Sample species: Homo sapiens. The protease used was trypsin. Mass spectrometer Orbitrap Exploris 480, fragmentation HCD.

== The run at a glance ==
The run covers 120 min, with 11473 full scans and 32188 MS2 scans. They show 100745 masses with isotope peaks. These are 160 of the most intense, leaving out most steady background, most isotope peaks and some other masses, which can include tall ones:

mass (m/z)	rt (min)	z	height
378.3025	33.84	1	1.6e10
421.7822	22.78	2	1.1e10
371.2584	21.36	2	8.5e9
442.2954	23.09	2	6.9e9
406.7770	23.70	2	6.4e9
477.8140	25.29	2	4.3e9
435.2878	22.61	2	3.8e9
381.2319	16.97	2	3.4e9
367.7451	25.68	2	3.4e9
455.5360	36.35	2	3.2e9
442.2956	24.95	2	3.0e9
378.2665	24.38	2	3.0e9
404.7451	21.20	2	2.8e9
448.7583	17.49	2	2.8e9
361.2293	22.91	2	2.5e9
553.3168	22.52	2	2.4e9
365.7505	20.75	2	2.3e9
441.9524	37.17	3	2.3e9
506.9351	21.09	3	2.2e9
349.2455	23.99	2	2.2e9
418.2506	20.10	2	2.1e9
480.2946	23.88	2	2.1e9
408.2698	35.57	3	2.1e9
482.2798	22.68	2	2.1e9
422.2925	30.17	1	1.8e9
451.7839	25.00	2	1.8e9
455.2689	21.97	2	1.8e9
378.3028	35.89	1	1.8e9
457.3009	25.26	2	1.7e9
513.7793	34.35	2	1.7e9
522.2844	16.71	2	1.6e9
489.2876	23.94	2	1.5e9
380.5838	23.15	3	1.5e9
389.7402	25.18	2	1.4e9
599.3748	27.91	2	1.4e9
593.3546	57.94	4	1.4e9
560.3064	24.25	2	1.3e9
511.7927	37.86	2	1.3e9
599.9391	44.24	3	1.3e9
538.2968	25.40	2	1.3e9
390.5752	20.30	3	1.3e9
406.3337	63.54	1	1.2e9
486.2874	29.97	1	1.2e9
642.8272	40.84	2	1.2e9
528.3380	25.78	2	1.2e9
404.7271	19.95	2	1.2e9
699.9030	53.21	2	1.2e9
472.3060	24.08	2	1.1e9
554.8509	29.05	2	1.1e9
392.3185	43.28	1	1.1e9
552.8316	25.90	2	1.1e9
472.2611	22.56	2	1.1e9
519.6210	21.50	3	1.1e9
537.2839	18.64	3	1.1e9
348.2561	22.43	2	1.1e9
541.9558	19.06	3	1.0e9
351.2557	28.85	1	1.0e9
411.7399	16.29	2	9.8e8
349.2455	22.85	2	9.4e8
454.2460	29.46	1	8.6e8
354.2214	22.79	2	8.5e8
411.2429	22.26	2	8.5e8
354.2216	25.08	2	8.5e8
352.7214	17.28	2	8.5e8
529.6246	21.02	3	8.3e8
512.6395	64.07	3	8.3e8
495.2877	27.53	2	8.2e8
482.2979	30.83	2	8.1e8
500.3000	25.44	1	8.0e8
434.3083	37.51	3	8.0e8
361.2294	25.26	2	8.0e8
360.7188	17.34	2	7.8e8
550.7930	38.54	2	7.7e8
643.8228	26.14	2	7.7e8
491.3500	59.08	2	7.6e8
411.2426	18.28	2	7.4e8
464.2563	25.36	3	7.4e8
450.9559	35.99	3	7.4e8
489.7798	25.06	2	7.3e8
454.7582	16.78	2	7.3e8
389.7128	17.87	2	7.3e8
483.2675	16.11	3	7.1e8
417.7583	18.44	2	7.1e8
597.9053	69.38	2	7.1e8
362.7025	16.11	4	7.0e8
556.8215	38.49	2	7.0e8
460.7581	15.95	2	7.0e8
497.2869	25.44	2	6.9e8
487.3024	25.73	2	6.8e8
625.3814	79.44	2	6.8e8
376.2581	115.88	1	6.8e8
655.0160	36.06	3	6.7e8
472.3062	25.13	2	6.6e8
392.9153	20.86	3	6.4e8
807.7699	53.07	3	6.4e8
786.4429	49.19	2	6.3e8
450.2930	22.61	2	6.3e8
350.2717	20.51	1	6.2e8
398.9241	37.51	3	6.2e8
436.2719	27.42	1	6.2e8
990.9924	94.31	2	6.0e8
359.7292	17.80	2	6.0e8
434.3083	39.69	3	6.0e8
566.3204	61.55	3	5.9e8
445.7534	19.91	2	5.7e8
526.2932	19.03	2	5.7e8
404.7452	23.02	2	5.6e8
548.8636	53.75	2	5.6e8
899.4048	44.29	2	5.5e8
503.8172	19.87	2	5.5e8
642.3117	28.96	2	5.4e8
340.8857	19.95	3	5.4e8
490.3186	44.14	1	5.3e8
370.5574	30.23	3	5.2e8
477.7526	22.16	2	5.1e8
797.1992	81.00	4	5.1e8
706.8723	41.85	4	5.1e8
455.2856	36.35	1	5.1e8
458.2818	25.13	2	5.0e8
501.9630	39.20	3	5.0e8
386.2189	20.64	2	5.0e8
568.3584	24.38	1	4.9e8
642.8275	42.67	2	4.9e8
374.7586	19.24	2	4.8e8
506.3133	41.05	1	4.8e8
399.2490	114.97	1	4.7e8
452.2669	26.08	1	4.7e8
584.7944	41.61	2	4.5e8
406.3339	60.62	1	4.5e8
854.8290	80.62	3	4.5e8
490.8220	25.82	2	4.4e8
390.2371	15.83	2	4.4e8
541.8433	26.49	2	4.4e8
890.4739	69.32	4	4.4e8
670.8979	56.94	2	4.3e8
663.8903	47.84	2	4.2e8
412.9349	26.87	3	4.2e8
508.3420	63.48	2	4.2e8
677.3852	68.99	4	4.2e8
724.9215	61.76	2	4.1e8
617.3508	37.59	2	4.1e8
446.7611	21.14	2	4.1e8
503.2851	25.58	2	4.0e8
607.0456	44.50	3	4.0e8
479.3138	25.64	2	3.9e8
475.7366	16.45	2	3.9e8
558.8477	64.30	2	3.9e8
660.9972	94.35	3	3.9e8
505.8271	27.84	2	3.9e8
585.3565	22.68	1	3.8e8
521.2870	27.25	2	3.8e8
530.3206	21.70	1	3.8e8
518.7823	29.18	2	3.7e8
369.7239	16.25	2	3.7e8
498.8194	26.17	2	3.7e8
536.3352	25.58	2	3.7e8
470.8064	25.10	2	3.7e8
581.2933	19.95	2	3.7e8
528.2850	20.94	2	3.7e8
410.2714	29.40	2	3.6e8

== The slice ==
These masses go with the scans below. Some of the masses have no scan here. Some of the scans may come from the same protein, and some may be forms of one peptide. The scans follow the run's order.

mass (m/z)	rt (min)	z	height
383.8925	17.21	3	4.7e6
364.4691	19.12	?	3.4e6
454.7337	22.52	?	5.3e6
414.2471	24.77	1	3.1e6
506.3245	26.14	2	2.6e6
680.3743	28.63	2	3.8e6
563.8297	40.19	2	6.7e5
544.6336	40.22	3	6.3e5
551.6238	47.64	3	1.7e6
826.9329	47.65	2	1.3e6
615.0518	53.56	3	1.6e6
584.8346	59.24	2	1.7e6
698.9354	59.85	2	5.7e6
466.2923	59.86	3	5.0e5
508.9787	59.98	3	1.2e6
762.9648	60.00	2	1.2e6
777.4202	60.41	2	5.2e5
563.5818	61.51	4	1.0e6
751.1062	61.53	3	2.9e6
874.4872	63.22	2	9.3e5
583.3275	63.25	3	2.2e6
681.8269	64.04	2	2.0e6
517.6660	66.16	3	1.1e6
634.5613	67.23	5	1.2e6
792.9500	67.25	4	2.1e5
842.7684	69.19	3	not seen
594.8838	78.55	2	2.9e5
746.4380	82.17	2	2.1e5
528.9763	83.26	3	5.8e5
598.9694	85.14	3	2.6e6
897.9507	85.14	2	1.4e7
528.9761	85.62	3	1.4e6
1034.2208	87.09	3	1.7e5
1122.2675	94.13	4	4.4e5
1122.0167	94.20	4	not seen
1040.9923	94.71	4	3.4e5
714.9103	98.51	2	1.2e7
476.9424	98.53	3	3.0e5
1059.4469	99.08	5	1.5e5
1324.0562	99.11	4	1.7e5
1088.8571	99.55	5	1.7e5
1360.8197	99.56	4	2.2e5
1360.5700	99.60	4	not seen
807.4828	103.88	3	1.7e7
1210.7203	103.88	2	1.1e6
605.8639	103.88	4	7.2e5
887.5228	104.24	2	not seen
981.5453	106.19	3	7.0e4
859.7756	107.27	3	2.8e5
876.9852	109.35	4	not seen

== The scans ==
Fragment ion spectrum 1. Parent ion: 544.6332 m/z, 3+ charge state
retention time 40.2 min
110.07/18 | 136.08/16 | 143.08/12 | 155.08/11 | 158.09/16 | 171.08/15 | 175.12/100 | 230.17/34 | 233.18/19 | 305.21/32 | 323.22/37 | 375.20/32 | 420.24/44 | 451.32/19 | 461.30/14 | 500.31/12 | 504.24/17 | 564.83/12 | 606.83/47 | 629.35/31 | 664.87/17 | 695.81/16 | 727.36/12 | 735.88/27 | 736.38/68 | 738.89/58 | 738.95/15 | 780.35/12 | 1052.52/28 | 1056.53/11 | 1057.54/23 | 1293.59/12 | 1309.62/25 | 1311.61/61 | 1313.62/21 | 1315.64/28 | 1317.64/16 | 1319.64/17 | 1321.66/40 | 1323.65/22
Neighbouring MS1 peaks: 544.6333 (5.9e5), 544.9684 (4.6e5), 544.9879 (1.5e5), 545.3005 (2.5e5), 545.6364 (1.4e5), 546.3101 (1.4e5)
Fragment annotation:
  175.12 y1 +R
  375.20 y3 +AE
  504.24 y4 +E
  780.35 y6 +FE
  606.83 y7(2+) +K[+304.2071]
  420.24 b1 +[+304.2071]-N[+0.9840]
  500.31 b3(2+) +K[+304.2071]F
  564.83 b4(2+) +E
  629.35 b5(2+) +E
  664.87 b6(2+) +A
  158.09 y1-NH3
  305.21 whole tag
Sequences that fit:
1) [+304.2071]-N[+0.9840]K[+304.2071]FEEAER: 99%

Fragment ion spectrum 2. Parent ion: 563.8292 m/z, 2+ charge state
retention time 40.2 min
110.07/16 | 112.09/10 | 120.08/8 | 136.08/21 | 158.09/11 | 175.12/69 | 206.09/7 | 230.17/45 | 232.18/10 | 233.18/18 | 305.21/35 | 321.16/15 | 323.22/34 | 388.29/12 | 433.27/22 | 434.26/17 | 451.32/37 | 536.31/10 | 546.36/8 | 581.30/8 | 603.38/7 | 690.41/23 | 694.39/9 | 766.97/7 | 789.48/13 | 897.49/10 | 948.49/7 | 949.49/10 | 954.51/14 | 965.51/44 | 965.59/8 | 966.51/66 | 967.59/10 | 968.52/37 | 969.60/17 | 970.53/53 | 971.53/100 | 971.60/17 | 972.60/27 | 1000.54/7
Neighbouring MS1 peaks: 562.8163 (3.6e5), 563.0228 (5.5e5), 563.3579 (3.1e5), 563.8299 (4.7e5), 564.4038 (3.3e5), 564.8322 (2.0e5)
Fragment annotation:
  175.12 y1 +R
  581.30 y5
  694.39 y6 +I
  433.27 b1 +[+304.2071]-Q
  546.36 b2 +I
  603.38 b3 +G
  690.41 b4 +S
  789.48 b5 +V
  158.09 y1-NH3
  321.16 y2-NH3
  112.09 imm. R-NH3
  136.08 imm. Y
  305.21 whole tag
Sequences that fit:
1) [+304.2071]-QIGSVYR: 99%

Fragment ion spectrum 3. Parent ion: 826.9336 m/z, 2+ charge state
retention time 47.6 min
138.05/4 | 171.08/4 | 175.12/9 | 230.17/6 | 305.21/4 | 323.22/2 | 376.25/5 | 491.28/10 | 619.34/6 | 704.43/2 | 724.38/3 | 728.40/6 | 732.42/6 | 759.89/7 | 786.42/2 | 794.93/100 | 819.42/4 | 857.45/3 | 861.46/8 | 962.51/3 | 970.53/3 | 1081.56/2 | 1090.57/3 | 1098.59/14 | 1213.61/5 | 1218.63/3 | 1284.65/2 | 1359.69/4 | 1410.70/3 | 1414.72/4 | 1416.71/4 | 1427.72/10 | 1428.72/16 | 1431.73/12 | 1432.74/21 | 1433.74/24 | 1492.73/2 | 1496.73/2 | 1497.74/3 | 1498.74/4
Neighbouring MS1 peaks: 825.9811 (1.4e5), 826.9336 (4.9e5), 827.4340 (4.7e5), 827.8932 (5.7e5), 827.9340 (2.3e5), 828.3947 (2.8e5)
Fragment annotation:
  175.12 y1 +R
  376.25 b1 +[+304.2071]-A
  491.28 b2 +D
  619.34 b3 +Q
  732.42 b4 +I
  861.46 b5 +E
  962.51 b6 +T
  1090.57 b7 +Q
  1218.63 b8 +Q
  728.40 y6-CH4SO
  857.45 y7-CH4SO
  970.53 y8-CH4SO
  1098.59 y9-CH4SO
  1213.61 y10-CH4SO
  704.43 a4
  794.93 p-CH4SO(2+)
  305.21 whole tag
Sequences that fit:
1) [+304.2071]-ADQIETQQLM[+15.9949]R: 99%

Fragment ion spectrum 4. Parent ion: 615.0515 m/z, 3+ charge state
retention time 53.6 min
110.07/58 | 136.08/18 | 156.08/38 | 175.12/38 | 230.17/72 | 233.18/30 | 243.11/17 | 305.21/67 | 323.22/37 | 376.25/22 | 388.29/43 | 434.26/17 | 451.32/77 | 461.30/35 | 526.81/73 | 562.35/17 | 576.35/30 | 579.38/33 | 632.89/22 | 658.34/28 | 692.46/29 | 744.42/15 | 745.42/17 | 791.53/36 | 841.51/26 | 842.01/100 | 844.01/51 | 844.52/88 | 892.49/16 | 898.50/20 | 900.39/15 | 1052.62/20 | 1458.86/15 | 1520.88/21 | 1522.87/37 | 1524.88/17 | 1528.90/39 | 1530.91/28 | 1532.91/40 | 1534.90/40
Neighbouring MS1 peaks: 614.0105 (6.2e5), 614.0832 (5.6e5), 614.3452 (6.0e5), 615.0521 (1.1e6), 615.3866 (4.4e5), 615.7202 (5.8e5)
Fragment annotation:
  451.32 y1 +K[+304.2071]
  579.38 y2 +Q
  692.46 y3 +L
  791.53 y4 +V
  376.25 b1 +[+304.2071]-A
  1052.62 b4 +K[+304.2071]ED
  526.81 b4(2+)
  576.35 b5(2+) +V
  632.89 b6(2+) +L
  562.35 y2-NH3
  305.21 whole tag
Sequences that fit:
1) [+304.2071]-AK[+304.2071]EDVLQK[+304.2071]: 99%

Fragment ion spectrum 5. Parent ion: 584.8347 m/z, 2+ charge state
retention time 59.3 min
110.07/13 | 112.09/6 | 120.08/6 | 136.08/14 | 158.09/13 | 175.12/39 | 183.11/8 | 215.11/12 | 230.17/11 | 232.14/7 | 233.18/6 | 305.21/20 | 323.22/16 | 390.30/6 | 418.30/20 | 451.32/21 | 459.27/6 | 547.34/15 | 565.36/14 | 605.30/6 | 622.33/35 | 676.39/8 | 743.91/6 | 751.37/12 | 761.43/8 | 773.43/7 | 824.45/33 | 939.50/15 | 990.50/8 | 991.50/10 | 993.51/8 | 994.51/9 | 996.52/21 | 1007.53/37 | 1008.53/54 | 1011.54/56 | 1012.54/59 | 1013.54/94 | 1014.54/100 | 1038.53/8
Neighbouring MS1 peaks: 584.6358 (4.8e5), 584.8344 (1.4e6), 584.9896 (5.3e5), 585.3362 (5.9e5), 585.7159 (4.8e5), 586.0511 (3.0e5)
Fragment annotation:
  175.12 y1 +R
  232.14 y2 +G
  459.27 y5 +GGL
  622.33 y6 +Y
  751.37 y7 +E
  418.30 b1 +[+304.2071]-L
  547.34 b2 +E
  824.45 b5 +YGG
  158.09 y1-NH3
  215.11 y2-NH3
  605.30 y6-NH3
  390.30 a1
  112.09 imm. R-NH3
  136.08 imm. Y
  305.21 whole tag
Sequences that fit:
1) [+304.2071]-LEYGGLGR: 99%

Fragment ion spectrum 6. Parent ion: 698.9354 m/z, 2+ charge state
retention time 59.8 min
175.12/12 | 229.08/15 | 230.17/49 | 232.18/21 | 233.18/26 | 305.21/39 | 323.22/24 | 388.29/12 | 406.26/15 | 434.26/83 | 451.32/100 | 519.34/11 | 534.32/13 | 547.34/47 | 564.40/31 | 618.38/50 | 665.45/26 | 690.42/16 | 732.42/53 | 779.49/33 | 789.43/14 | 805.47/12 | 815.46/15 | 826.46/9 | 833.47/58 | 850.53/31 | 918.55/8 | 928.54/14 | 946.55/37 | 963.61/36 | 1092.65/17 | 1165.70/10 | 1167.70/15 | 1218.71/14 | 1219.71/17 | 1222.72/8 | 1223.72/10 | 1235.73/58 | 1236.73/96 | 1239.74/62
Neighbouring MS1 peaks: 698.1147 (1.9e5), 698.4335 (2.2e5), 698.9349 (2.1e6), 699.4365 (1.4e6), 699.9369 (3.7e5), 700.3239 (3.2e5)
Fragment annotation:
  451.32 y1 +K[+304.2071]
  564.40 y2 +I
  665.45 y3 +T
  779.49 y4 +N
  850.53 y5 +A
  963.61 y6 +L
  434.26 b1 +[+304.2071]-E
  547.34 b2 +L
  618.38 b3 +A
  732.42 b4 +N
  833.47 b5 +T
  946.55 b6 +I
  815.46 b5-H2O
  928.54 b6-H2O
  406.26 a1
  519.34 a2
  805.47 a5
  918.55 a6
  690.42 p-NH3(2+)
  305.21 whole tag
Sequences that fit:
1) [+304.2071]-ELANTIK[+304.2071]: 99%

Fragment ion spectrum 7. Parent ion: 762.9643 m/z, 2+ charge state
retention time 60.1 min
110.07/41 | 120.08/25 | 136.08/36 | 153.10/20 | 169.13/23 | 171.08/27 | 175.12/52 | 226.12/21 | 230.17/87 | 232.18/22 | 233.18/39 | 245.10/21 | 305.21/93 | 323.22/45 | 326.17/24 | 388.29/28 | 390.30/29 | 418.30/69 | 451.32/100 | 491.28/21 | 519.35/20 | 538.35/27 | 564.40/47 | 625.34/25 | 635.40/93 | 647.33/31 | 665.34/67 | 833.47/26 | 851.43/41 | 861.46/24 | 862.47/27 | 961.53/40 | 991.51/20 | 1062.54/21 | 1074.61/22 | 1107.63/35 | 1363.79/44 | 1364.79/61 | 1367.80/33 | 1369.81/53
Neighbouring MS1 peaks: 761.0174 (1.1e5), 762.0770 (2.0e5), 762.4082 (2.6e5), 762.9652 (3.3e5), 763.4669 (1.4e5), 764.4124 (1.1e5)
Fragment annotation:
  451.32 y1 +K[+304.2071]
  564.40 y2 +L
  1107.63 y7
  418.30 b1 +[+304.2071]-I
  519.35 b2 +T
  833.47 b5 +QDA
  961.53 b6 +Q
  1074.61 b7 +L
  390.30 a1
  305.21 whole tag
Sequences that fit:
1) [+304.2071]-ITQDAQLK[+304.2071]: 95%

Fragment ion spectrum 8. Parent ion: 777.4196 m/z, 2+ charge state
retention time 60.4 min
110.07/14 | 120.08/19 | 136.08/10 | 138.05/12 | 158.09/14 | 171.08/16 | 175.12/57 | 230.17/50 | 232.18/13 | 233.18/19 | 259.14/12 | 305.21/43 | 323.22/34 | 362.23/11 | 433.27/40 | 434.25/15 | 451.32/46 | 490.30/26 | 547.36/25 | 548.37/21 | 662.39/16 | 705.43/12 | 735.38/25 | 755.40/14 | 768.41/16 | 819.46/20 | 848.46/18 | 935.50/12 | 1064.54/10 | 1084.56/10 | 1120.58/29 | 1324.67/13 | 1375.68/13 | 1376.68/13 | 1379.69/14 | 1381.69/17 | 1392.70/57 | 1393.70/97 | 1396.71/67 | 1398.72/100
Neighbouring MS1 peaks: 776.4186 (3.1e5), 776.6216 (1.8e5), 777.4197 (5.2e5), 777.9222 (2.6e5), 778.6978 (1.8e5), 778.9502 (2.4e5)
Fragment annotation:
  175.12 y1 +R
  490.30 y4 +TLT
  819.46 y7 +LSE
  1120.58 y10 +TAE
  434.25 b1 +[+304.2071]-E
  735.38 b4 +TAE
  848.46 b5 +L
  935.50 b6 +S
  1064.54 b7 +E
  158.09 y1-NH3
  259.14 y2-NH3
  768.41 p-H2O(2+)
  305.21 whole tag
Sequences that fit:
1) [+304.2071]-ETAELSETLTR: 99%

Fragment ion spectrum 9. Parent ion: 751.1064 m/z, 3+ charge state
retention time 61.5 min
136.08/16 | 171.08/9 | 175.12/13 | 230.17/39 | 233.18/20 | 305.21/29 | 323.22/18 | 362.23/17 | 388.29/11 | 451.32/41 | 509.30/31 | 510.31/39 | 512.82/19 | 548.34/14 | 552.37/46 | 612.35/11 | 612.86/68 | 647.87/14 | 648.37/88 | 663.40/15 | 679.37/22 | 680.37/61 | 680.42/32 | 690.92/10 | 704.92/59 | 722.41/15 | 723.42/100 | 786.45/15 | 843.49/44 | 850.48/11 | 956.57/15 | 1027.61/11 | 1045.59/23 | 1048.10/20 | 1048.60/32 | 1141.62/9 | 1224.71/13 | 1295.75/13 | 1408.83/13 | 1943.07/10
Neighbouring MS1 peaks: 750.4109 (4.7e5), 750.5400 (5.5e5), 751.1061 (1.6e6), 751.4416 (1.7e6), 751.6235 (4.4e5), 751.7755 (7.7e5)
Fragment annotation:
  451.32 y1 +K[+304.2071]
  552.37 y2 +T
  680.42 y3 +Q
  843.49 y4 +Y
  956.57 y5 +L
  1027.61 y6 +A
  512.82 b4(2+)
  548.34 b5(2+) +A
  1224.71 b6 +E
  612.86 b6(2+)
  1295.75 b7 +A
  648.37 b7(2+)
  1408.83 b8 +L
  704.92 b8(2+)
  786.45 b9(2+) +Y
  850.48 b10(2+) +Q
  663.40 y3-NH3
  136.08 imm. Y
  305.21 whole tag
Sequences that fit:
1) [+304.2071]-SK[+304.2071]AEAEALYQTK[+304.2071]: 99%

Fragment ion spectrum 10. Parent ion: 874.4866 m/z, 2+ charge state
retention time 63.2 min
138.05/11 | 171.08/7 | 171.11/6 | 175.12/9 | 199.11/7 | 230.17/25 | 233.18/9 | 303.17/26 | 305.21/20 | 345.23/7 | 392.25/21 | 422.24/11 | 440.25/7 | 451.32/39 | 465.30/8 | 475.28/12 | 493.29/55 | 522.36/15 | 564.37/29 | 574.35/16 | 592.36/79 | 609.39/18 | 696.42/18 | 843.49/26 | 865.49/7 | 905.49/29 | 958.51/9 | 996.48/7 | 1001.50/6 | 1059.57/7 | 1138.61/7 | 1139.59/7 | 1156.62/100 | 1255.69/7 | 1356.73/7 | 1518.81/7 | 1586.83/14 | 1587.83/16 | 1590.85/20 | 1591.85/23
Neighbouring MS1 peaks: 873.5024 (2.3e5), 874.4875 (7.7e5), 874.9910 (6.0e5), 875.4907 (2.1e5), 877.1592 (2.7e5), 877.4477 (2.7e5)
Fragment annotation:
  451.32 y1 +K[+304.2071]
  522.36 y2 +A
  609.39 y3 +S
  696.42 y4 +S
  843.49 y5 +F
  958.51 y6 +D
  1059.57 y7 +T
  1156.62 y8 +P
  1255.69 y9 +V
  1356.73 y10 +T
  392.25 b1 +[+304.2071]-S
  493.29 b2 +T
  592.36 b3 +V
  905.49 b6 +PTD
  1139.59 b8 +FS
  1138.61 y8-H2O
  475.28 b2-H2O
  574.35 b3-H2O
  465.30 a2
  564.37 a3
  865.49 p-H2O(2+)
  171.11 internal-PT-CO
  199.11 internal-PT
  305.21 whole tag
Sequences that fit:
1) [+304.2071]-STVPTDFSSAK[+304.2071]: 99%

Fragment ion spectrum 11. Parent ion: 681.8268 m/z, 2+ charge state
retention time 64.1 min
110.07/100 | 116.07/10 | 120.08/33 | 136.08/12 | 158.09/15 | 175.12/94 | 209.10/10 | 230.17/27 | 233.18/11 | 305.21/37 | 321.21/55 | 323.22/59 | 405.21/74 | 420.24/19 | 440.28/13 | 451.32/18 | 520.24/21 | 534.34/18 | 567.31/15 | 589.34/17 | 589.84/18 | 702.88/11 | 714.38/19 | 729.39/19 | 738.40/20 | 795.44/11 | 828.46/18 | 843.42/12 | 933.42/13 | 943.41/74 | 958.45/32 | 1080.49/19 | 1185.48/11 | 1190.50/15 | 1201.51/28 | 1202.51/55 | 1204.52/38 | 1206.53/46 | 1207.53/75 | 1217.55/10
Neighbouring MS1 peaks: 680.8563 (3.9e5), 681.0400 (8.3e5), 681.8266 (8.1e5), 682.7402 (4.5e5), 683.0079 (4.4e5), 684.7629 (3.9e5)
Fragment annotation:
  175.12 y1 +R
  405.21 y3 +TE
  520.24 y4 +D
  943.41 y7 +FFE
  420.24 b1 +[+304.2071]-D
  567.31 b2 +F
  714.38 b3 +F
  843.42 b4 +E
  958.45 b5 +D
  158.09 y1-NH3
  120.08 imm. F
  305.21 whole tag
Sequences that fit:
1) [+304.2071]-DFFEDTER: 99%

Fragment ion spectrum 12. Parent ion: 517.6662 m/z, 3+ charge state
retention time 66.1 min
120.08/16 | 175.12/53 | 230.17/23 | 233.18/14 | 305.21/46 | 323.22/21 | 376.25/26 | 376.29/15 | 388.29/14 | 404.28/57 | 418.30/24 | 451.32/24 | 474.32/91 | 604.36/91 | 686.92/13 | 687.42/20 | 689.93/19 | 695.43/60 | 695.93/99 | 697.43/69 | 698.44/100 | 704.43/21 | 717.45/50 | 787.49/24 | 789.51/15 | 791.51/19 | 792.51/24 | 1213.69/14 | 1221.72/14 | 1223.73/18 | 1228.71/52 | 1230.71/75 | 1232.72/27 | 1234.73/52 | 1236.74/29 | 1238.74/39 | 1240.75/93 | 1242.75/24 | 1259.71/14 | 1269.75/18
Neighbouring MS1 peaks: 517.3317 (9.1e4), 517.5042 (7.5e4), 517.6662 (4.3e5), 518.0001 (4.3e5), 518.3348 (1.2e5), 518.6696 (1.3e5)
Fragment annotation:
  175.12 y1 +R
  474.32 y5(2+)
  376.25 b1 +[+304.2071]-A
  604.36 b3 +LD
  717.45 b4 +L
  704.43 y3-NH3
  305.21 whole tag
Sequences that fit:
1) [+304.2071]-ALDLINK[+304.2071]R: 98%

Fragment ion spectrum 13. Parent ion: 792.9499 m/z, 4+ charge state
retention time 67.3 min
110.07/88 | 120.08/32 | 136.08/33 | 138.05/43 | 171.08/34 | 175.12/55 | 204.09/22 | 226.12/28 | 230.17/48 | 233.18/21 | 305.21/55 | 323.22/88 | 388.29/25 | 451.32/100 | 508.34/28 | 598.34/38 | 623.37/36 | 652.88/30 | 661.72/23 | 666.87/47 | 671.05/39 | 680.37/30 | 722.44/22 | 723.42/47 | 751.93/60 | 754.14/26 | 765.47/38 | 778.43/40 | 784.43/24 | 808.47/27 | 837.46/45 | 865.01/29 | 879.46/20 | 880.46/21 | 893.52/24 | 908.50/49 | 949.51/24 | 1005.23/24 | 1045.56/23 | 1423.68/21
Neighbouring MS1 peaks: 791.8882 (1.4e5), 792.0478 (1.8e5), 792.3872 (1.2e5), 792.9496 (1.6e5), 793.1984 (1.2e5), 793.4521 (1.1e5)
Fragment annotation:
  451.32 y1 +K[+304.2071]
  623.37 y3 +GD
  722.44 y4 +V
  837.46 y5 +D
  908.50 y6 +A
  1045.56 y7 +H
  598.34 b5(2+)
  666.87 b6(2+) +H
  723.42 b7(2+) +L
  751.93 b8(2+) +G
  808.47 b9(2+) +I
  865.01 b10(2+) +L
  893.52 b11(2+) +G
  671.05 b13(3+) +PQ
  226.12 internal-PQ
  110.07 imm. H
  305.21 whole tag
Sequences that fit:
1) [+304.2071]-K[+304.2071]AEEEHLGILGPQLHADVGDK[+304.2071]: 99%

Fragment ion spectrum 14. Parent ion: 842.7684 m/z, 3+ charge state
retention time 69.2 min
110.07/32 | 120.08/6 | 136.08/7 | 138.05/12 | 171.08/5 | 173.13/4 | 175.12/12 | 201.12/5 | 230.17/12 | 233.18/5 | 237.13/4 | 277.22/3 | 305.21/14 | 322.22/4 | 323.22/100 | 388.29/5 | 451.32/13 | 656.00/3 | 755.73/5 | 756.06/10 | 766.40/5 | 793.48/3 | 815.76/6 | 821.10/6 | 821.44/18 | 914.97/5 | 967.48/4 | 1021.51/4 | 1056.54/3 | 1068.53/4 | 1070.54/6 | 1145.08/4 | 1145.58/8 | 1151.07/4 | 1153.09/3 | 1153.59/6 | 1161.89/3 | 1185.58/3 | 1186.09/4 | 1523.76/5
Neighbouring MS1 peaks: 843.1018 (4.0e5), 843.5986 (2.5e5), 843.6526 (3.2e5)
Fragment annotation: none
Sequences that fit: not identified

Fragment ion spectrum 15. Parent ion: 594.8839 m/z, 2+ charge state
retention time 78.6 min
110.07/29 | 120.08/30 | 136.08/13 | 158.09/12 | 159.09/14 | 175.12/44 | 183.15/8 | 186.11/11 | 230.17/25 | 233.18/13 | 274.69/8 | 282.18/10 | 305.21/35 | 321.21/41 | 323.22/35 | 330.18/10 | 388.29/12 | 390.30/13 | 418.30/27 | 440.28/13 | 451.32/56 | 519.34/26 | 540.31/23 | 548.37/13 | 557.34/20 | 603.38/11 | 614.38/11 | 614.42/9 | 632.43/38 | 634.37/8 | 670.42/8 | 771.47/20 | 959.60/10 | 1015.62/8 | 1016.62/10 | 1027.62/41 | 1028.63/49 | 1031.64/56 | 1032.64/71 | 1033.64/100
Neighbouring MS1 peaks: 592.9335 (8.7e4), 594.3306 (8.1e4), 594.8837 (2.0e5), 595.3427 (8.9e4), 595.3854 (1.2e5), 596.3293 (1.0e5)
Fragment annotation:
  175.12 y1 +R
  557.34 y5
  670.42 y6 +I
  771.47 y7 +T
  418.30 b1 +[+304.2071]-I
  519.34 b2 +T
  632.43 b3 +I
  158.09 y1-NH3
  330.18 y3-NH3
  540.31 y5-NH3
  614.42 b3-H2O
  390.30 a1
  282.18 internal-PIA
  305.21 whole tag
Sequences that fit:
1) [+304.2071]-ITIPIATR: 98%

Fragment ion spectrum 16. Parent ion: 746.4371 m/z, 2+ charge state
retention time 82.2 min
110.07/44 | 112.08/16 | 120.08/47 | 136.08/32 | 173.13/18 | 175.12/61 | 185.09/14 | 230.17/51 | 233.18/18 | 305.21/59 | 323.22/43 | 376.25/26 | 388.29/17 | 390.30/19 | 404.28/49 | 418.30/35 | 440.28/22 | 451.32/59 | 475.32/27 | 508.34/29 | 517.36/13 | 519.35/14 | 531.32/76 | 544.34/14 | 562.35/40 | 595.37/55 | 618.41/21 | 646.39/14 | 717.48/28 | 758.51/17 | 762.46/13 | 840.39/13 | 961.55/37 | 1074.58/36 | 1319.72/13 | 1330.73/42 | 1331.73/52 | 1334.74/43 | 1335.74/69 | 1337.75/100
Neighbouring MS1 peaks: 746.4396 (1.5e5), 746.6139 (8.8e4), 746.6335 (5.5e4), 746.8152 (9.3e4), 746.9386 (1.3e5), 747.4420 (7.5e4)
Fragment annotation:
  175.12 y1 +R
  531.32 y5
  1074.58 y10
  418.30 b1 +[+304.2071]-L
  519.35 b2 +T
  618.41 b3 +V
  717.48 b4 +V
  961.55 b6 +ED
  390.30 a1
  305.21 whole tag
Sequences that fit:
1) [+304.2071]-LTVVEDVTVGR: 99%

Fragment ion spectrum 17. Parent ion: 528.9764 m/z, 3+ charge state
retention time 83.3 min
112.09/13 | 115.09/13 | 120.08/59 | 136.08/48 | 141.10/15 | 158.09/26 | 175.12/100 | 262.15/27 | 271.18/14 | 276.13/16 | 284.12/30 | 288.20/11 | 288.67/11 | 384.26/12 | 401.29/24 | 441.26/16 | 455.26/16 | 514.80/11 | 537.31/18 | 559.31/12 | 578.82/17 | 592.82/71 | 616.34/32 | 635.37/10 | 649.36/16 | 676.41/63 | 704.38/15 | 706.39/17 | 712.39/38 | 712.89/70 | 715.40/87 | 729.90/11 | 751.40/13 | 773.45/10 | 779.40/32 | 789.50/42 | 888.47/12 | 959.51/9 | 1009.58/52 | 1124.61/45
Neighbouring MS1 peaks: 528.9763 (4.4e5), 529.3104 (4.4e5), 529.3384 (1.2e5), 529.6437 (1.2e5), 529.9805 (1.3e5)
Fragment annotation:
  175.12 y1 +R
  288.20 y2 +L
  401.29 y3 +L
  676.41 y5 +FQ
  789.50 y6 +L
  1009.58 y8 +GY
  1124.61 y9 +D
  288.67 b2(2+) +[+304.2071]-RD
  455.26 b5(2+) +GYL
  592.82 b7(2+) +FQ
  649.36 b8(2+) +L
  158.09 y1-NH3
  271.18 y2-NH3
  384.26 y3-NH3
  559.31 b2-NH3
  616.34 b3-NH3
  779.40 b4-NH3
  276.13 internal-FQ
  112.09 imm. R-NH3
  120.08 imm. F
  136.08 imm. Y
Sequences that fit:
1) [+304.2071]-RDGYLFQLLR: 99%

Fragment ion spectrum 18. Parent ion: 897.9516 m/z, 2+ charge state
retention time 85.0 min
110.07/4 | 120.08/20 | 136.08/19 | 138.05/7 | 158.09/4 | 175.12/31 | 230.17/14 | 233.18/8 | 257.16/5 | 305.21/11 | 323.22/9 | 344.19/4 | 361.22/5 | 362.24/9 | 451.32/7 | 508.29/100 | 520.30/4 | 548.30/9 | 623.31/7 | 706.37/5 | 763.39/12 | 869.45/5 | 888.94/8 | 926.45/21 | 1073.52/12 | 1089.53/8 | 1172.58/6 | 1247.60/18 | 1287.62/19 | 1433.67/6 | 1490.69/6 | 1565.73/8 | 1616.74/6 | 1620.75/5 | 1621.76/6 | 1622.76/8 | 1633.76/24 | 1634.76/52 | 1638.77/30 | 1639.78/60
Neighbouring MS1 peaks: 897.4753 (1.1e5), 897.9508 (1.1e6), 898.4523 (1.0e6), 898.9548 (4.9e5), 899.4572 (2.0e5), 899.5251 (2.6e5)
Fragment annotation:
  175.12 y1 +R
  361.22 y3 +SV
  508.29 y4 +F
  623.31 y5 +D
  869.45 y7 +FV
  1089.53 y9 +GY
  1247.60 y11 +GT
  1433.67 y13 +GE
  362.24 b1 +[+304.2071]-G
  548.30 b3 +GE
  706.37 b5 +GT
  763.39 b6 +G
  926.45 b7 +Y
  1073.52 b8 +F
  1172.58 b9 +V
  1287.62 b10 +D
  158.09 y1-NH3
  257.16 y2-NH3
  344.19 y3-NH3
  520.30 a3
  888.94 p-H2O(2+)
  120.08 imm. F
  136.08 imm. Y
  305.21 whole tag
Sequences that fit:
1) [+304.2071]-GGEGTGYFVDFSVR: 99%

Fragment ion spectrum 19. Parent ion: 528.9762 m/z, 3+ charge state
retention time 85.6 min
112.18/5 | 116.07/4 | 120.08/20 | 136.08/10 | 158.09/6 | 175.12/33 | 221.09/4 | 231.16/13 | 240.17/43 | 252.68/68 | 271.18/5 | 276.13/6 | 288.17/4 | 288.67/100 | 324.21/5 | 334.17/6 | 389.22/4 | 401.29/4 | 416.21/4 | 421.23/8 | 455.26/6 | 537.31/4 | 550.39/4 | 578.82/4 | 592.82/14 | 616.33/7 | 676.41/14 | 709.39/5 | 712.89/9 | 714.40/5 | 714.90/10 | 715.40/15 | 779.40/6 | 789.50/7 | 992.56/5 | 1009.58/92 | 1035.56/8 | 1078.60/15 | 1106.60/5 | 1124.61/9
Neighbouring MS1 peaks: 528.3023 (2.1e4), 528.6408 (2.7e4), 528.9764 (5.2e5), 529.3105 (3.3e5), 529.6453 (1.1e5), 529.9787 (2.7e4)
Same precursor as scan 17, but 2 min later. The peaks in common include scan 17's b5(2+), b7(2+), y1, y3, y5, y6, y8 and y9.
Fragment annotation:
  175.12 y1 +R
  401.29 y3 +LL
  676.41 y5 +FQ
  789.50 y6 +L
  1009.58 y8 +GY
  1124.61 y9 +D
  231.16 b1(2+) +[+304.2071]-R
  288.67 b2(2+) +D
  455.26 b5(2+) +GYL
  592.82 b7(2+) +FQ
  158.09 y1-NH3
  271.18 y2-NH3
  992.56 y8-NH3
  1106.60 y9-H2O
  616.33 b3-NH3
  779.40 b4-NH3
  221.09 internal-GY
  276.13 internal-FQ
  334.17 internal-GYL
  389.22 internal-LFQ
  120.08 imm. F
  136.08 imm. Y
Sequences that fit:
1) [+304.2071]-RDGYLFQLLR: 99%

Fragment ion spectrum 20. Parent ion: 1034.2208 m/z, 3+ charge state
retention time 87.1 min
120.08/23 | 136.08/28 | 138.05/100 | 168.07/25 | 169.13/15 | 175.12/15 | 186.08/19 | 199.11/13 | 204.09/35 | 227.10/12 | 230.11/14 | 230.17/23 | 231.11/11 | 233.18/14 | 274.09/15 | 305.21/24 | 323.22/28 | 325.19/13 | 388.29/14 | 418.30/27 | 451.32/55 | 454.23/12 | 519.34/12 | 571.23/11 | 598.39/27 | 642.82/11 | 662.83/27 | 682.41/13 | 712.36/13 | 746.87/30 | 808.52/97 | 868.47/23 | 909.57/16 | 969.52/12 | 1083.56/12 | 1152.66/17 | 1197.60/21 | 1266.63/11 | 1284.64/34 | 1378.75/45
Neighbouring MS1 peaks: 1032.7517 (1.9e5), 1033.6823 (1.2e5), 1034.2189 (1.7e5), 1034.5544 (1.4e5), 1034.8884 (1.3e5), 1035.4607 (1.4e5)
Fragment annotation:
  451.32 y1 +K[+304.2071]
  598.39 y2 +F
  808.52 y4 +PL
  909.57 y5 +T
  1152.66 y8 +GGE
  1378.75 y10 +PE
  662.83 b8(2+)
  712.36 b9(2+) +V
  746.87 b10-H2O(2+)
  571.23 internal-PEGGET
  120.08 imm. F
  136.08 imm. Y
  305.21 whole tag
Sequences that fit:
1) [+304.2071]-MDYPRQTQVSVLPEGGETPLFK[+304.2071]: 90%

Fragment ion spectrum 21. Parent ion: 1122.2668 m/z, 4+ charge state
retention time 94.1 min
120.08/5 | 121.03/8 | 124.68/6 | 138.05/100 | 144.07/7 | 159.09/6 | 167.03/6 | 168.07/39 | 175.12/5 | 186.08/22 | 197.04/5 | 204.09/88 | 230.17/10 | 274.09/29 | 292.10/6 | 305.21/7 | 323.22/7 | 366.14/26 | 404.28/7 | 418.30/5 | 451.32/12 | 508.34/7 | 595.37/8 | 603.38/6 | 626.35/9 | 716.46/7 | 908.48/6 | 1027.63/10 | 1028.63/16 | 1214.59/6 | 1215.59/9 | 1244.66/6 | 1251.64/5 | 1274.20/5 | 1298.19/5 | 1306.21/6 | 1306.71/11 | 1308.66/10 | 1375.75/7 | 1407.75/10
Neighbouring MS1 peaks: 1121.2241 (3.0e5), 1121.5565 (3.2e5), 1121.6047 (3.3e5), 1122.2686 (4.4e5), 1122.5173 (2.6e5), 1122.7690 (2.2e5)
Fragment annotation:
  175.12 y1 +R
  1251.64 y10
  1308.66 y11 +G
  404.28 b1 +[+304.2071]-V
  1244.66 y11-CH4SO
  138.05 ox HexNAc fragment
  144.07 ox HexNAc fragment
  168.07 ox HexNAc-2H2O
  186.08 ox HexNAc-H2O
  204.09 ox HexNAc
  274.09 ox NeuAc-H2O
  292.10 ox NeuAc
  366.14 ox HexHexNAc
  1306.21 Y0(2+)
  1407.75 Y1(2+)
  305.21 whole tag
  1306.71 Y0(2+) isotope
Sequences that fit:
1) [+304.2071]-VSVNTAN[+1872.6505]VTLGPQLM[+15.9949]EVTVYR picked at isotope +2: 90%

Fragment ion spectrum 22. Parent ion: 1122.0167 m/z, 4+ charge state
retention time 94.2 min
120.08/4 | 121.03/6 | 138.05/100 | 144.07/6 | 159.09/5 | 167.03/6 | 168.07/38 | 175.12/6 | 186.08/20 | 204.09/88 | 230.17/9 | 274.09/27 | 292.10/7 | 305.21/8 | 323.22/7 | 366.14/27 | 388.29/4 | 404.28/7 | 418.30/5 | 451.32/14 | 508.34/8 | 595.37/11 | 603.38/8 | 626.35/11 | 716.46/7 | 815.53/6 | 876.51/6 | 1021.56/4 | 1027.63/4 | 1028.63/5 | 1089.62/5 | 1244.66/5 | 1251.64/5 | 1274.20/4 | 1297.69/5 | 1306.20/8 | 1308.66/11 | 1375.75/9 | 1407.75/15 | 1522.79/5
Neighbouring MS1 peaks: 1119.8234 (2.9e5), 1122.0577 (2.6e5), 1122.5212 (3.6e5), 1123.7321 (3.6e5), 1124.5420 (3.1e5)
Fragment annotation:
  175.12 y1 +R
  1251.64 y10
  1308.66 y11 +G
  1522.79 y13 +TL
  404.28 b1 +[+304.2071]-V
  876.51 b6
  1089.62 b8 +NV
  1244.66 y11-CH4SO
  138.05 ox HexNAc fragment
  144.07 ox HexNAc fragment
  168.07 ox HexNAc-2H2O
  186.08 ox HexNAc-H2O
  204.09 ox HexNAc
  274.09 ox NeuAc-H2O
  292.10 ox NeuAc
  366.14 ox HexHexNAc
  1306.20 Y0(2+)
  1407.75 Y1(2+)
  305.21 whole tag
Sequences that fit:
1) [+304.2071]-VSVNTAN[+1872.6505]VTLGPQLM[+15.9949]EVTVYR picked at isotope +1: 90%

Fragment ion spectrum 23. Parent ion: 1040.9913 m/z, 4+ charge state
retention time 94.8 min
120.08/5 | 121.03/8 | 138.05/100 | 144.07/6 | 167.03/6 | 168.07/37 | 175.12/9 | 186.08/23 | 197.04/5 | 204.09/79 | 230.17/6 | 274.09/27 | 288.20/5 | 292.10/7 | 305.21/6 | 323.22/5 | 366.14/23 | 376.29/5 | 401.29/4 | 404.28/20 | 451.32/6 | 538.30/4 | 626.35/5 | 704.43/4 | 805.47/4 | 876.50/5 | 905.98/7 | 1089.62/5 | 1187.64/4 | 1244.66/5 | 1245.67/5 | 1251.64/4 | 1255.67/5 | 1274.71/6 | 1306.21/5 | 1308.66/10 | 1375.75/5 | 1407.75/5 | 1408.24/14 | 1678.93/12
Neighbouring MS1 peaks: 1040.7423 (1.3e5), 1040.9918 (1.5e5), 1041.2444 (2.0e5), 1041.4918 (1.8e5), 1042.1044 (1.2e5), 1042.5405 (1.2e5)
Fragment annotation:
  175.12 y1 +R
  538.30 y4 +TVY
  1251.64 y10
  1308.66 y11 +G
  404.28 b1 +[+304.2071]-V
  704.43 b4 +SVN
  805.47 b5 +T
  876.50 b6 +A
  1089.62 b8 +NV
  1187.64 y10-CH4SO
  1244.66 y11-CH4SO
  376.29 a1
  138.05 ox HexNAc fragment
  144.07 ox HexNAc fragment
  168.07 ox HexNAc-2H2O
  186.08 ox HexNAc-H2O
  204.09 ox HexNAc
  274.09 ox NeuAc-H2O
  292.10 ox NeuAc
  366.14 ox HexHexNAc
  1306.21 Y0(2+)
  1407.75 Y1(2+)
  305.21 whole tag
  1245.67 y11-CH4SO isotope
  1408.24 Y1(2+) isotope
Sequences that fit:
1) [+304.2071]-VSVNTAN[+1548.5448]VTLGPQLM[+15.9949]EVTVYR picked at isotope +1: 90%

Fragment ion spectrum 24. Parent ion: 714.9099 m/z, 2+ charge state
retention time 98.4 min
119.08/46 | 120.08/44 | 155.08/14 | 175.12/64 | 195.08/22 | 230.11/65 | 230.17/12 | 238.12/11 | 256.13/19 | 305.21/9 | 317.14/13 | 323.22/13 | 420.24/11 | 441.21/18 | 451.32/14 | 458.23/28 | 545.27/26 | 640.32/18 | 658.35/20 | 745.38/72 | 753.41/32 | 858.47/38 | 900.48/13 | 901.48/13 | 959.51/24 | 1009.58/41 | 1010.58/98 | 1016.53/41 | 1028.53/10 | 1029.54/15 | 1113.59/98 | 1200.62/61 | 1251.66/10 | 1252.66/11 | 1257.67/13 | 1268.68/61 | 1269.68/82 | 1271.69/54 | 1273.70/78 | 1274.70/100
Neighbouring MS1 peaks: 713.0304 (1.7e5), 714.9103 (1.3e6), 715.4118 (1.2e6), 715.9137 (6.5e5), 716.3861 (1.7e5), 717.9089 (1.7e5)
Fragment annotation:
  175.12 y1 +R
  1009.58 y8
  420.24 b1 +[+304.2071]-D
  640.32 b3 +GY
  753.41 b4 +L
  900.48 b5 +F
  1028.53 b6 +Q
  120.08 imm. F
  305.21 whole tag
  901.48 b5 isotope
Sequences that fit:
1) [+304.2071]-DGYLFQLLR: 99%

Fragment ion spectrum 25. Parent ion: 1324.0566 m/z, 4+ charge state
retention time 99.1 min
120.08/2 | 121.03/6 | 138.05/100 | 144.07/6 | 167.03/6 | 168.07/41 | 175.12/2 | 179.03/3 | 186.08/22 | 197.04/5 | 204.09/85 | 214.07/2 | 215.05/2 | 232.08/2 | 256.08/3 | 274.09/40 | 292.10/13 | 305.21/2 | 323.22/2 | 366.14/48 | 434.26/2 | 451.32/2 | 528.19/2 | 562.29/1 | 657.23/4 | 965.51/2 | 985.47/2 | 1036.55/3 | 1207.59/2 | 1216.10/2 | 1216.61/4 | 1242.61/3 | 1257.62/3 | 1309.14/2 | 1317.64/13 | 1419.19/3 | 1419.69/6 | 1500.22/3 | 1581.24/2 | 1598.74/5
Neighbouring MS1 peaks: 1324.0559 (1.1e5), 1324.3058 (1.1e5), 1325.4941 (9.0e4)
Fragment annotation:
  175.12 y1 +R
  562.29 y5
  985.47 y8 +FFE
  1242.61 y11 +SAV
  1598.74 y15
  434.26 b1 +[+304.2071]-E
  138.05 ox HexNAc fragment
  144.07 ox HexNAc fragment
  168.07 ox HexNAc-2H2O
  186.08 ox HexNAc-H2O
  204.09 ox HexNAc
  274.09 ox NeuAc-H2O
  292.10 ox NeuAc
  366.14 ox HexHexNAc
  528.19 ox Hex2HexNAc
  657.23 ox HexHexNAcNeuAc
  1216.10 Y0(2+)
  1317.64 Y1(2+)
  1419.19 Y2(2+)
  1500.22 Y3(2+)
  1581.24 Y4(2+)
  120.08 imm. F
  305.21 whole tag
  1216.61 Y0(2+) isotope
  1419.69 Y2(2+) isotope
Sequences that fit:
1) [+304.2071]-EN[+2861.0001]LTAPGSDSAVFFEQGTTR picked at isotope +1: 90%

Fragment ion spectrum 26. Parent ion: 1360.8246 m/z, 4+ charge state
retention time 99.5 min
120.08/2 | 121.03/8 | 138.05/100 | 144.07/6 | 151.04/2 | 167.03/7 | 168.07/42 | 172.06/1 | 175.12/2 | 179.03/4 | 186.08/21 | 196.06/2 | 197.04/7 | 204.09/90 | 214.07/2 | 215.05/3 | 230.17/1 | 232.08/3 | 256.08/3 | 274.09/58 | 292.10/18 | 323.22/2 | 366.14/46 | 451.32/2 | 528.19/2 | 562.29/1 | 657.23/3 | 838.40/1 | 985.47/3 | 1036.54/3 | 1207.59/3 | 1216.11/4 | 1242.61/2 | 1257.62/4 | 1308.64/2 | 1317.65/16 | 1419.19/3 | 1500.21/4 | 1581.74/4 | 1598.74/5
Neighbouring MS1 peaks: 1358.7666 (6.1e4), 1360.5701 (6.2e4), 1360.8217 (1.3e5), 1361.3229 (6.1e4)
Fragment annotation:
  175.12 y1 +R
  562.29 y5
  838.40 y7 +FE
  985.47 y8 +F
  1242.61 y11 +SAV
  1598.74 y15
  138.05 ox HexNAc fragment
  144.07 ox HexNAc fragment
  168.07 ox HexNAc-2H2O
  186.08 ox HexNAc-H2O
  204.09 ox HexNAc
  274.09 ox NeuAc-H2O
  292.10 ox NeuAc
  366.14 ox HexHexNAc
  528.19 ox Hex2HexNAc
  657.23 ox HexHexNAcNeuAc
  1216.11 Y0(2+)
  1317.65 Y1(2+)
  1419.19 Y2(2+)
  1500.21 Y3(2+)
  120.08 imm. F
Sequences that fit:
1) [+304.2071]-ENLTAPGSDSAVFFEQGTTR carrying about 3009 Da of N-glycan of unsettled composition: 90%

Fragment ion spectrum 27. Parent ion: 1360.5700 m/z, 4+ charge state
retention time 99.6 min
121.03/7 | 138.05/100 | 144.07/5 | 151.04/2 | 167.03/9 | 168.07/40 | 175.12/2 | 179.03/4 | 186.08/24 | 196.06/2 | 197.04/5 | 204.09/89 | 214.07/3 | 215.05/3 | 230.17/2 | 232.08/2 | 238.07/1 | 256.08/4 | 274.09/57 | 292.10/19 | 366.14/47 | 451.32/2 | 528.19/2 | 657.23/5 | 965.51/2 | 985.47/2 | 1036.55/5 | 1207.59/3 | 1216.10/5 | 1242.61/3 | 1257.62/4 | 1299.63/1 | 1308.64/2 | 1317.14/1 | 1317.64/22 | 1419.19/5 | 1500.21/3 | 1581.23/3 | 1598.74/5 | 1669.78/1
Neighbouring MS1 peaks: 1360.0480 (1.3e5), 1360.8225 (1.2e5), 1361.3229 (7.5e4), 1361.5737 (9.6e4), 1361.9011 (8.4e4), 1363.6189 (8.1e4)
Fragment annotation:
  175.12 y1 +R
  985.47 y8
  1242.61 y11 +SAV
  1598.74 y15
  1669.78 y16 +A
  138.05 ox HexNAc fragment
  144.07 ox HexNAc fragment
  168.07 ox HexNAc-2H2O
  186.08 ox HexNAc-H2O
  204.09 ox HexNAc
  274.09 ox NeuAc-H2O
  292.10 ox NeuAc
  366.14 ox HexHexNAc
  528.19 ox Hex2HexNAc
  657.23 ox HexHexNAcNeuAc
  1216.10 Y0(2+)
  1317.64 Y1(2+)
  1419.19 Y2(2+)
  1500.21 Y3(2+)
  1581.23 Y4(2+)
Sequences that fit:
1) [+304.2071]-EN[+3007.0580]LTAPGSDSAVFFEQGTTR picked at isotope +1: 90%

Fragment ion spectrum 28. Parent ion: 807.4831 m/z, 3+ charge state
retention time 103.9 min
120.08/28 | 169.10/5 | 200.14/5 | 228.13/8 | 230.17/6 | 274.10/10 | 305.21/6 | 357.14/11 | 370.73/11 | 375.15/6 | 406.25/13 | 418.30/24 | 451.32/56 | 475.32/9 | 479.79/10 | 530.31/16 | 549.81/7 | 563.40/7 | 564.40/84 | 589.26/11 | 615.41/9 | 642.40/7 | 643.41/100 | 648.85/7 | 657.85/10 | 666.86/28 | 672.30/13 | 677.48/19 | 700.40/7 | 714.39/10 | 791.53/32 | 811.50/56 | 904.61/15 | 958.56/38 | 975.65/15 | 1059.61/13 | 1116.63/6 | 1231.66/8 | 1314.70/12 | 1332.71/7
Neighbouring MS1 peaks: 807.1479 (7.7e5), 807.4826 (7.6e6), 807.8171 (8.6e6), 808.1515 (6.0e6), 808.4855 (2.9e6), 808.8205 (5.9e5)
Fragment annotation:
  451.32 y1 +K[+304.2071]
  564.40 y2 +I
  677.48 y3 +I
  791.53 y4 +N
  904.61 y5 +L
  975.65 y6 +A
  418.30 b1 +[+304.2071]-I
  475.32 b2 +G
  643.41 b4 +PA
  811.50 b6 +PA
  958.56 b7 +F
  1059.61 b8 +T
  1116.63 b9 +G
  1231.66 b10 +D
  1332.71 b11 +T
  1314.70 b11-H2O
  615.41 a4
  169.10 internal-PA
  200.14 internal-LN-CO
  228.13 internal-LN
  274.10 internal-TGD
  375.15 internal-TGDT
  589.26 internal-PAFTGD
  120.08 imm. F
  305.21 whole tag
Sequences that fit:
1) [+304.2071]-IGPAPAFTGDTIALNIIK[+304.2071]: 99%

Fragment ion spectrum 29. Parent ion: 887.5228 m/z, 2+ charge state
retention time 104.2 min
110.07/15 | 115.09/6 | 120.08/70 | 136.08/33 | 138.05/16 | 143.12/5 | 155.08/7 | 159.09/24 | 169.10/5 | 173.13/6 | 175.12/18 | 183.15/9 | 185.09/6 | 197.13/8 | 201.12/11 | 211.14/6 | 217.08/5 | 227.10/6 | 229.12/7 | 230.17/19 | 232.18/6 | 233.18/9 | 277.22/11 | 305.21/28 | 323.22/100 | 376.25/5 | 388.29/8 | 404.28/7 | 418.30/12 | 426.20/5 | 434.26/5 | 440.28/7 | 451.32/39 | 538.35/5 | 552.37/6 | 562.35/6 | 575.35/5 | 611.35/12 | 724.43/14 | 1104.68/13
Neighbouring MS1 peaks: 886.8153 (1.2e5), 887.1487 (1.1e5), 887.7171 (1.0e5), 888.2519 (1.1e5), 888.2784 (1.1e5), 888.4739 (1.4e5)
Fragment annotation:
  451.32 y1 +K[+304.2071]
  611.35 y2 +C[+57.0215]
  724.43 y3 +I
  1104.68 y7
  229.12 b2 +DI
  426.20 b5-H2O
  201.12 a2
  305.21 whole tag
Sequences that fit:
1) DIASGLIGPLIIC[+57.0215]K[+304.2071]: 80%

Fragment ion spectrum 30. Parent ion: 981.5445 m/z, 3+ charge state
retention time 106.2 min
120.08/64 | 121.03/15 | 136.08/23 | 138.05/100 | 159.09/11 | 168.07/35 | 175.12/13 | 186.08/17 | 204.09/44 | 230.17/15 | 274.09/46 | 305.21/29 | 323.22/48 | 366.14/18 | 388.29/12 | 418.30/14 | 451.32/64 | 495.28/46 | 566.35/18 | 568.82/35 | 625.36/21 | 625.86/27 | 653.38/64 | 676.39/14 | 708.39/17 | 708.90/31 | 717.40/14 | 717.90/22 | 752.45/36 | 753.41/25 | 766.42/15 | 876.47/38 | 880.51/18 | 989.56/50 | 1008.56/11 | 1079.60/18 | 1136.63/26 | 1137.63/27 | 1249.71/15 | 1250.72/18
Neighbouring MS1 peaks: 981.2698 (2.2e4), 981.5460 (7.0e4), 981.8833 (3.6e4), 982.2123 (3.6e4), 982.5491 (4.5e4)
Fragment annotation:
  451.32 y1 +K[+304.2071]
  566.35 y2 +D
  653.38 y3 +S
  752.45 y4 +V
  880.51 y5 +Q
  1008.56 y6 +Q
  1079.60 y7 +A
  876.47 b5
  989.56 b6 +I
  1136.63 b7 +F
  1249.71 b8 +L
  120.08 imm. F
  305.21 whole tag
  1137.63 b7 isotope
  1250.72 b8 isotope
Sequences that fit:
1) [+304.2071]-QITDNIFLTTAEVIAQQVSDK[+304.2071]: 95%

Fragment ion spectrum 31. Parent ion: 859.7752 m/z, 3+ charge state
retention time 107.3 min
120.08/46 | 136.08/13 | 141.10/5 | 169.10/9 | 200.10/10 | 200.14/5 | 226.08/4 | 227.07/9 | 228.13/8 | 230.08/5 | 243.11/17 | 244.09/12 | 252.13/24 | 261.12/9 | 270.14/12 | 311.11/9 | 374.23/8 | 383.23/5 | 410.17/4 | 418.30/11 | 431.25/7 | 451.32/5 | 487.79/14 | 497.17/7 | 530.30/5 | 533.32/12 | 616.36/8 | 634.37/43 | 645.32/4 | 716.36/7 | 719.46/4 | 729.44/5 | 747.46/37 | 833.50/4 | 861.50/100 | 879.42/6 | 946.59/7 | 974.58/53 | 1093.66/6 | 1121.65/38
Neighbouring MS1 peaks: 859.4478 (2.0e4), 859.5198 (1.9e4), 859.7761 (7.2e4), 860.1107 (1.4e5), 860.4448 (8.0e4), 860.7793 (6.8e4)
Fragment annotation:
  261.12 y2 +QN
  418.30 b1 +[+304.2071]-I
  533.32 b2 +D
  634.37 b3 +T
  747.46 b4 +I
  861.50 b5 +N
  974.58 b6 +L
  1121.65 b7 +F
  243.11 y2-H2O
  244.09 y2-NH3
  616.36 b3-H2O
  729.44 b4-H2O
  719.46 a4
  833.50 a5
  946.59 a6
  1093.66 a7
  141.10 internal-PA-CO
  169.10 internal-PA
  200.10 internal-AQ
  200.14 internal-IN-CO
  228.13 internal-IN
  252.13 internal-PAT-H2O
  270.14 internal-PAT
  311.11 internal-YM[+15.9949]
  383.23 internal-PATL
  410.17 internal-YM[+15.9949]V
  497.17 internal-DAYM[+15.9949]
  530.30 internal-PATLF
  645.32 internal-PATLFD
  120.08 imm. F
  136.08 imm. Y
Sequences that fit:
1) [+304.2071]-IDTINLFPATLFDAYM[+15.9949]VAQN: 65%
2) [+304.2071]-IDTINLFP[+15.9949]ATLFDAYMVAQN: 25%

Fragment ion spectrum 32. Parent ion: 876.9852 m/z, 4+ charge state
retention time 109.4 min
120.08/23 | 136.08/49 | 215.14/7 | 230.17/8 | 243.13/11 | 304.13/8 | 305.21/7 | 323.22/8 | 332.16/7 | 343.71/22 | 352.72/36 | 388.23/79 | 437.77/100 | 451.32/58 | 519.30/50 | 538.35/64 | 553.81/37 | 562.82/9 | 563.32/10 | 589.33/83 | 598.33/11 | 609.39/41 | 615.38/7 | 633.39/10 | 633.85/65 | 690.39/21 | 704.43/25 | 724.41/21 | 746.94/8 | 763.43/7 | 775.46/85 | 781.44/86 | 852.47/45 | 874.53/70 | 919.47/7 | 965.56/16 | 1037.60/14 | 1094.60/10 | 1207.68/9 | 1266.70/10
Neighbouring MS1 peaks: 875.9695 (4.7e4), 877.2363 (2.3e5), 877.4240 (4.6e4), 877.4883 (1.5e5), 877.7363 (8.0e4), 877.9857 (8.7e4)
Fragment annotation:
  451.32 y1 +K[+304.2071]
  538.35 y2 +S
  609.39 y3 +A
  724.41 y4 +N[+0.9840]
  781.44 y5 +G
  852.47 y6 +A
  965.56 y7 +L
  1094.60 y8 +E
  1207.68 y9 +L
  633.39 b4
  704.43 b5 +A
  775.46 b6 +A
  874.53 b7 +V
  1037.60 b8 +Y
  1266.70 b11 +SAA
  763.43 y5-H2O
  615.38 b4-H2O
  215.14 internal-LT
  243.13 internal-LE
  136.08 imm. Y
  305.21 whole tag
Sequences that fit:
1) [+304.2071]-VGATAAVYSAAILEYLTAEVLELAGN[+0.9840]ASK[+304.2071]: 99%

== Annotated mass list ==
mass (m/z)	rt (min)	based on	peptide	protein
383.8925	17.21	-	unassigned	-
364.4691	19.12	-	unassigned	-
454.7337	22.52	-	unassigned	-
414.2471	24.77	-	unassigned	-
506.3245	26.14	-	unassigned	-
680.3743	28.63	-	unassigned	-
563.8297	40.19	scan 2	[+304.2071]-QIGSVYR	HRG
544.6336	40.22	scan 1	[+304.2071]-N[+0.9840]K[+304.2071]FEEAER	PRKCSH
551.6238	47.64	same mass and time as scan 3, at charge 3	[+304.2071]-ADQIETQQLM[+15.9949]R	EHD1 (or a close relative)
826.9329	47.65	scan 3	[+304.2071]-ADQIETQQLM[+15.9949]R	EHD1 (or a close relative)
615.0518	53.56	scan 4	[+304.2071]-AK[+304.2071]EDVLQK[+304.2071]	UTRN
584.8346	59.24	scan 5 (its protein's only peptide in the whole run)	[+304.2071]-LEYGGLGR	CMBL (rests on one peptide)
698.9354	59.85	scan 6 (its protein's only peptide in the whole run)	[+304.2071]-ELANTIK[+304.2071]	S100A12 (rests on one peptide)
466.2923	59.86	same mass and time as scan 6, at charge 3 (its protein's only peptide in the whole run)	[+304.2071]-ELANTIK[+304.2071]	S100A12 (rests on one peptide)
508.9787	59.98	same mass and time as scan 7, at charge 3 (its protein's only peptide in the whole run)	[+304.2071]-ITQDAQLK[+304.2071]	SERPINA6 (rests on one peptide)
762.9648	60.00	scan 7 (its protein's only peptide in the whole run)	[+304.2071]-ITQDAQLK[+304.2071]	SERPINA6 (rests on one peptide)
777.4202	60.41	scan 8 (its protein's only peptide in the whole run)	[+304.2071]-ETAELSETLTR	PPP1R18 (rests on one peptide)
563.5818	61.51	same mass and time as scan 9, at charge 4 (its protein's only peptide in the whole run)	[+304.2071]-SK[+304.2071]AEAEALYQTK[+304.2071]	KRT3 (or a close relative), a contaminant (rests on one peptide)
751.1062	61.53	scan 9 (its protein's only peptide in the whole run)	[+304.2071]-SK[+304.2071]AEAEALYQTK[+304.2071]	KRT3 (or a close relative), a contaminant (rests on one peptide)
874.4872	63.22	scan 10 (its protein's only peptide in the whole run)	[+304.2071]-STVPTDFSSAK[+304.2071]	CD47 (rests on one peptide)
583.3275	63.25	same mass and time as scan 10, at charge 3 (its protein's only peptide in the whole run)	[+304.2071]-STVPTDFSSAK[+304.2071]	CD47 (rests on one peptide)
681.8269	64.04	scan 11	[+304.2071]-DFFEDTER	HRG
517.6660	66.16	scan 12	[+304.2071]-ALDLINK[+304.2071]R	HRG
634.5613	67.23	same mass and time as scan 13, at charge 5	[+304.2071]-K[+304.2071]AEEEHLGILGPQLHADVGDK[+304.2071]	CP
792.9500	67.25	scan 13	[+304.2071]-K[+304.2071]AEEEHLGILGPQLHADVGDK[+304.2071]	CP
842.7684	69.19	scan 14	unassigned	-
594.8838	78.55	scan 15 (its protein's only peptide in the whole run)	[+304.2071]-ITIPIATR	ITGA11 (rests on one peptide)
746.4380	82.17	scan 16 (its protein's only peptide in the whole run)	[+304.2071]-LTVVEDVTVGR	ZFYVE21 (rests on one peptide)
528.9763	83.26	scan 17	[+304.2071]-RDGYLFQLLR	HRG
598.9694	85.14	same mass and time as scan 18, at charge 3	[+304.2071]-GGEGTGYFVDFSVR	HRG
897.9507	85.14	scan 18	[+304.2071]-GGEGTGYFVDFSVR	HRG
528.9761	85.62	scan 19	[+304.2071]-RDGYLFQLLR	HRG
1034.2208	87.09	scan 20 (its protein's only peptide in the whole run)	[+304.2071]-MDYPRQTQVSVLPEGGETPLFK[+304.2071]	GSN of Bos taurus, a contaminant (rests on one peptide)
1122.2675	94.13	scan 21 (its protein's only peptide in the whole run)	[+304.2071]-VSVNTAN[+1872.6505]VTLGPQLM[+15.9949]EVTVYR picked at isotope +2	GPNMB (rests on one peptide)
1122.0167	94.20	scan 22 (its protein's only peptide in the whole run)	[+304.2071]-VSVNTAN[+1872.6505]VTLGPQLM[+15.9949]EVTVYR picked at isotope +1	GPNMB (rests on one peptide)
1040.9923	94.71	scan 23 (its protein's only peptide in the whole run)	[+304.2071]-VSVNTAN[+1548.5448]VTLGPQLM[+15.9949]EVTVYR picked at isotope +1	GPNMB (rests on one peptide)
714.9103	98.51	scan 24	[+304.2071]-DGYLFQLLR	HRG
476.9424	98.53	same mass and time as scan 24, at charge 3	[+304.2071]-DGYLFQLLR	HRG
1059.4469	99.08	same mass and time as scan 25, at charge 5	[+304.2071]-EN[+2861.0001]LTAPGSDSAVFFEQGTTR picked at isotope +1	CP
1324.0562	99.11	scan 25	[+304.2071]-EN[+2861.0001]LTAPGSDSAVFFEQGTTR picked at isotope +1	CP
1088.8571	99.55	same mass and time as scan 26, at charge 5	[+304.2071]-ENLTAPGSDSAVFFEQGTTR plus an N-glycan near 3009 Da; its composition is open	CP
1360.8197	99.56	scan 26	[+304.2071]-ENLTAPGSDSAVFFEQGTTR plus an N-glycan near 3009 Da; its composition is open	CP
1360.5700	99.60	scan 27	[+304.2071]-EN[+3007.0580]LTAPGSDSAVFFEQGTTR picked at isotope +1	CP
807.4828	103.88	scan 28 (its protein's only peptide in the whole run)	[+304.2071]-IGPAPAFTGDTIALNIIK[+304.2071]	FBLN2 (rests on one peptide)
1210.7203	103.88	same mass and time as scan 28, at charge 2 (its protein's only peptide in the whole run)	[+304.2071]-IGPAPAFTGDTIALNIIK[+304.2071]	FBLN2 (rests on one peptide)
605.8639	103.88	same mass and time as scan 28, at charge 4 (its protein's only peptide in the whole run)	[+304.2071]-IGPAPAFTGDTIALNIIK[+304.2071]	FBLN2 (rests on one peptide)
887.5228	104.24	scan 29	DIASGLIGPLIIC[+57.0215]K[+304.2071] (uncertain)	CP, if the peptide is right
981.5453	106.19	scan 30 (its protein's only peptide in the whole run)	[+304.2071]-QITDNIFLTTAEVIAQQVSDK[+304.2071]	ME1 (rests on one peptide)
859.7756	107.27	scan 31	[+304.2071]-IDTINLFPATLFDAYM[+15.9949]VAQN (site uncertain)	CP
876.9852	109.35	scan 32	[+304.2071]-VGATAAVYSAAILEYLTAEVLELAGN[+0.9840]ASK[+304.2071]	H2AZ1 (or a close relative)

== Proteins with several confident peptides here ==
- Scans 2, 11, 12, 17, 18, 19 and 24: 6 peptides of Histidine-rich glycoprotein (HRG, P04196). These scans cover residues 34-41, 43-52, 146-153, 188-201 and 454-460 of its 525 residues.
- Scans 13, 25, 26, 27 and 31: 3 peptides of Ceruloplasmin (CP, P00450). These scans cover residues 311-330, 396-415 and 799-819 of its 1065 residues. Scan 29 may belong here too.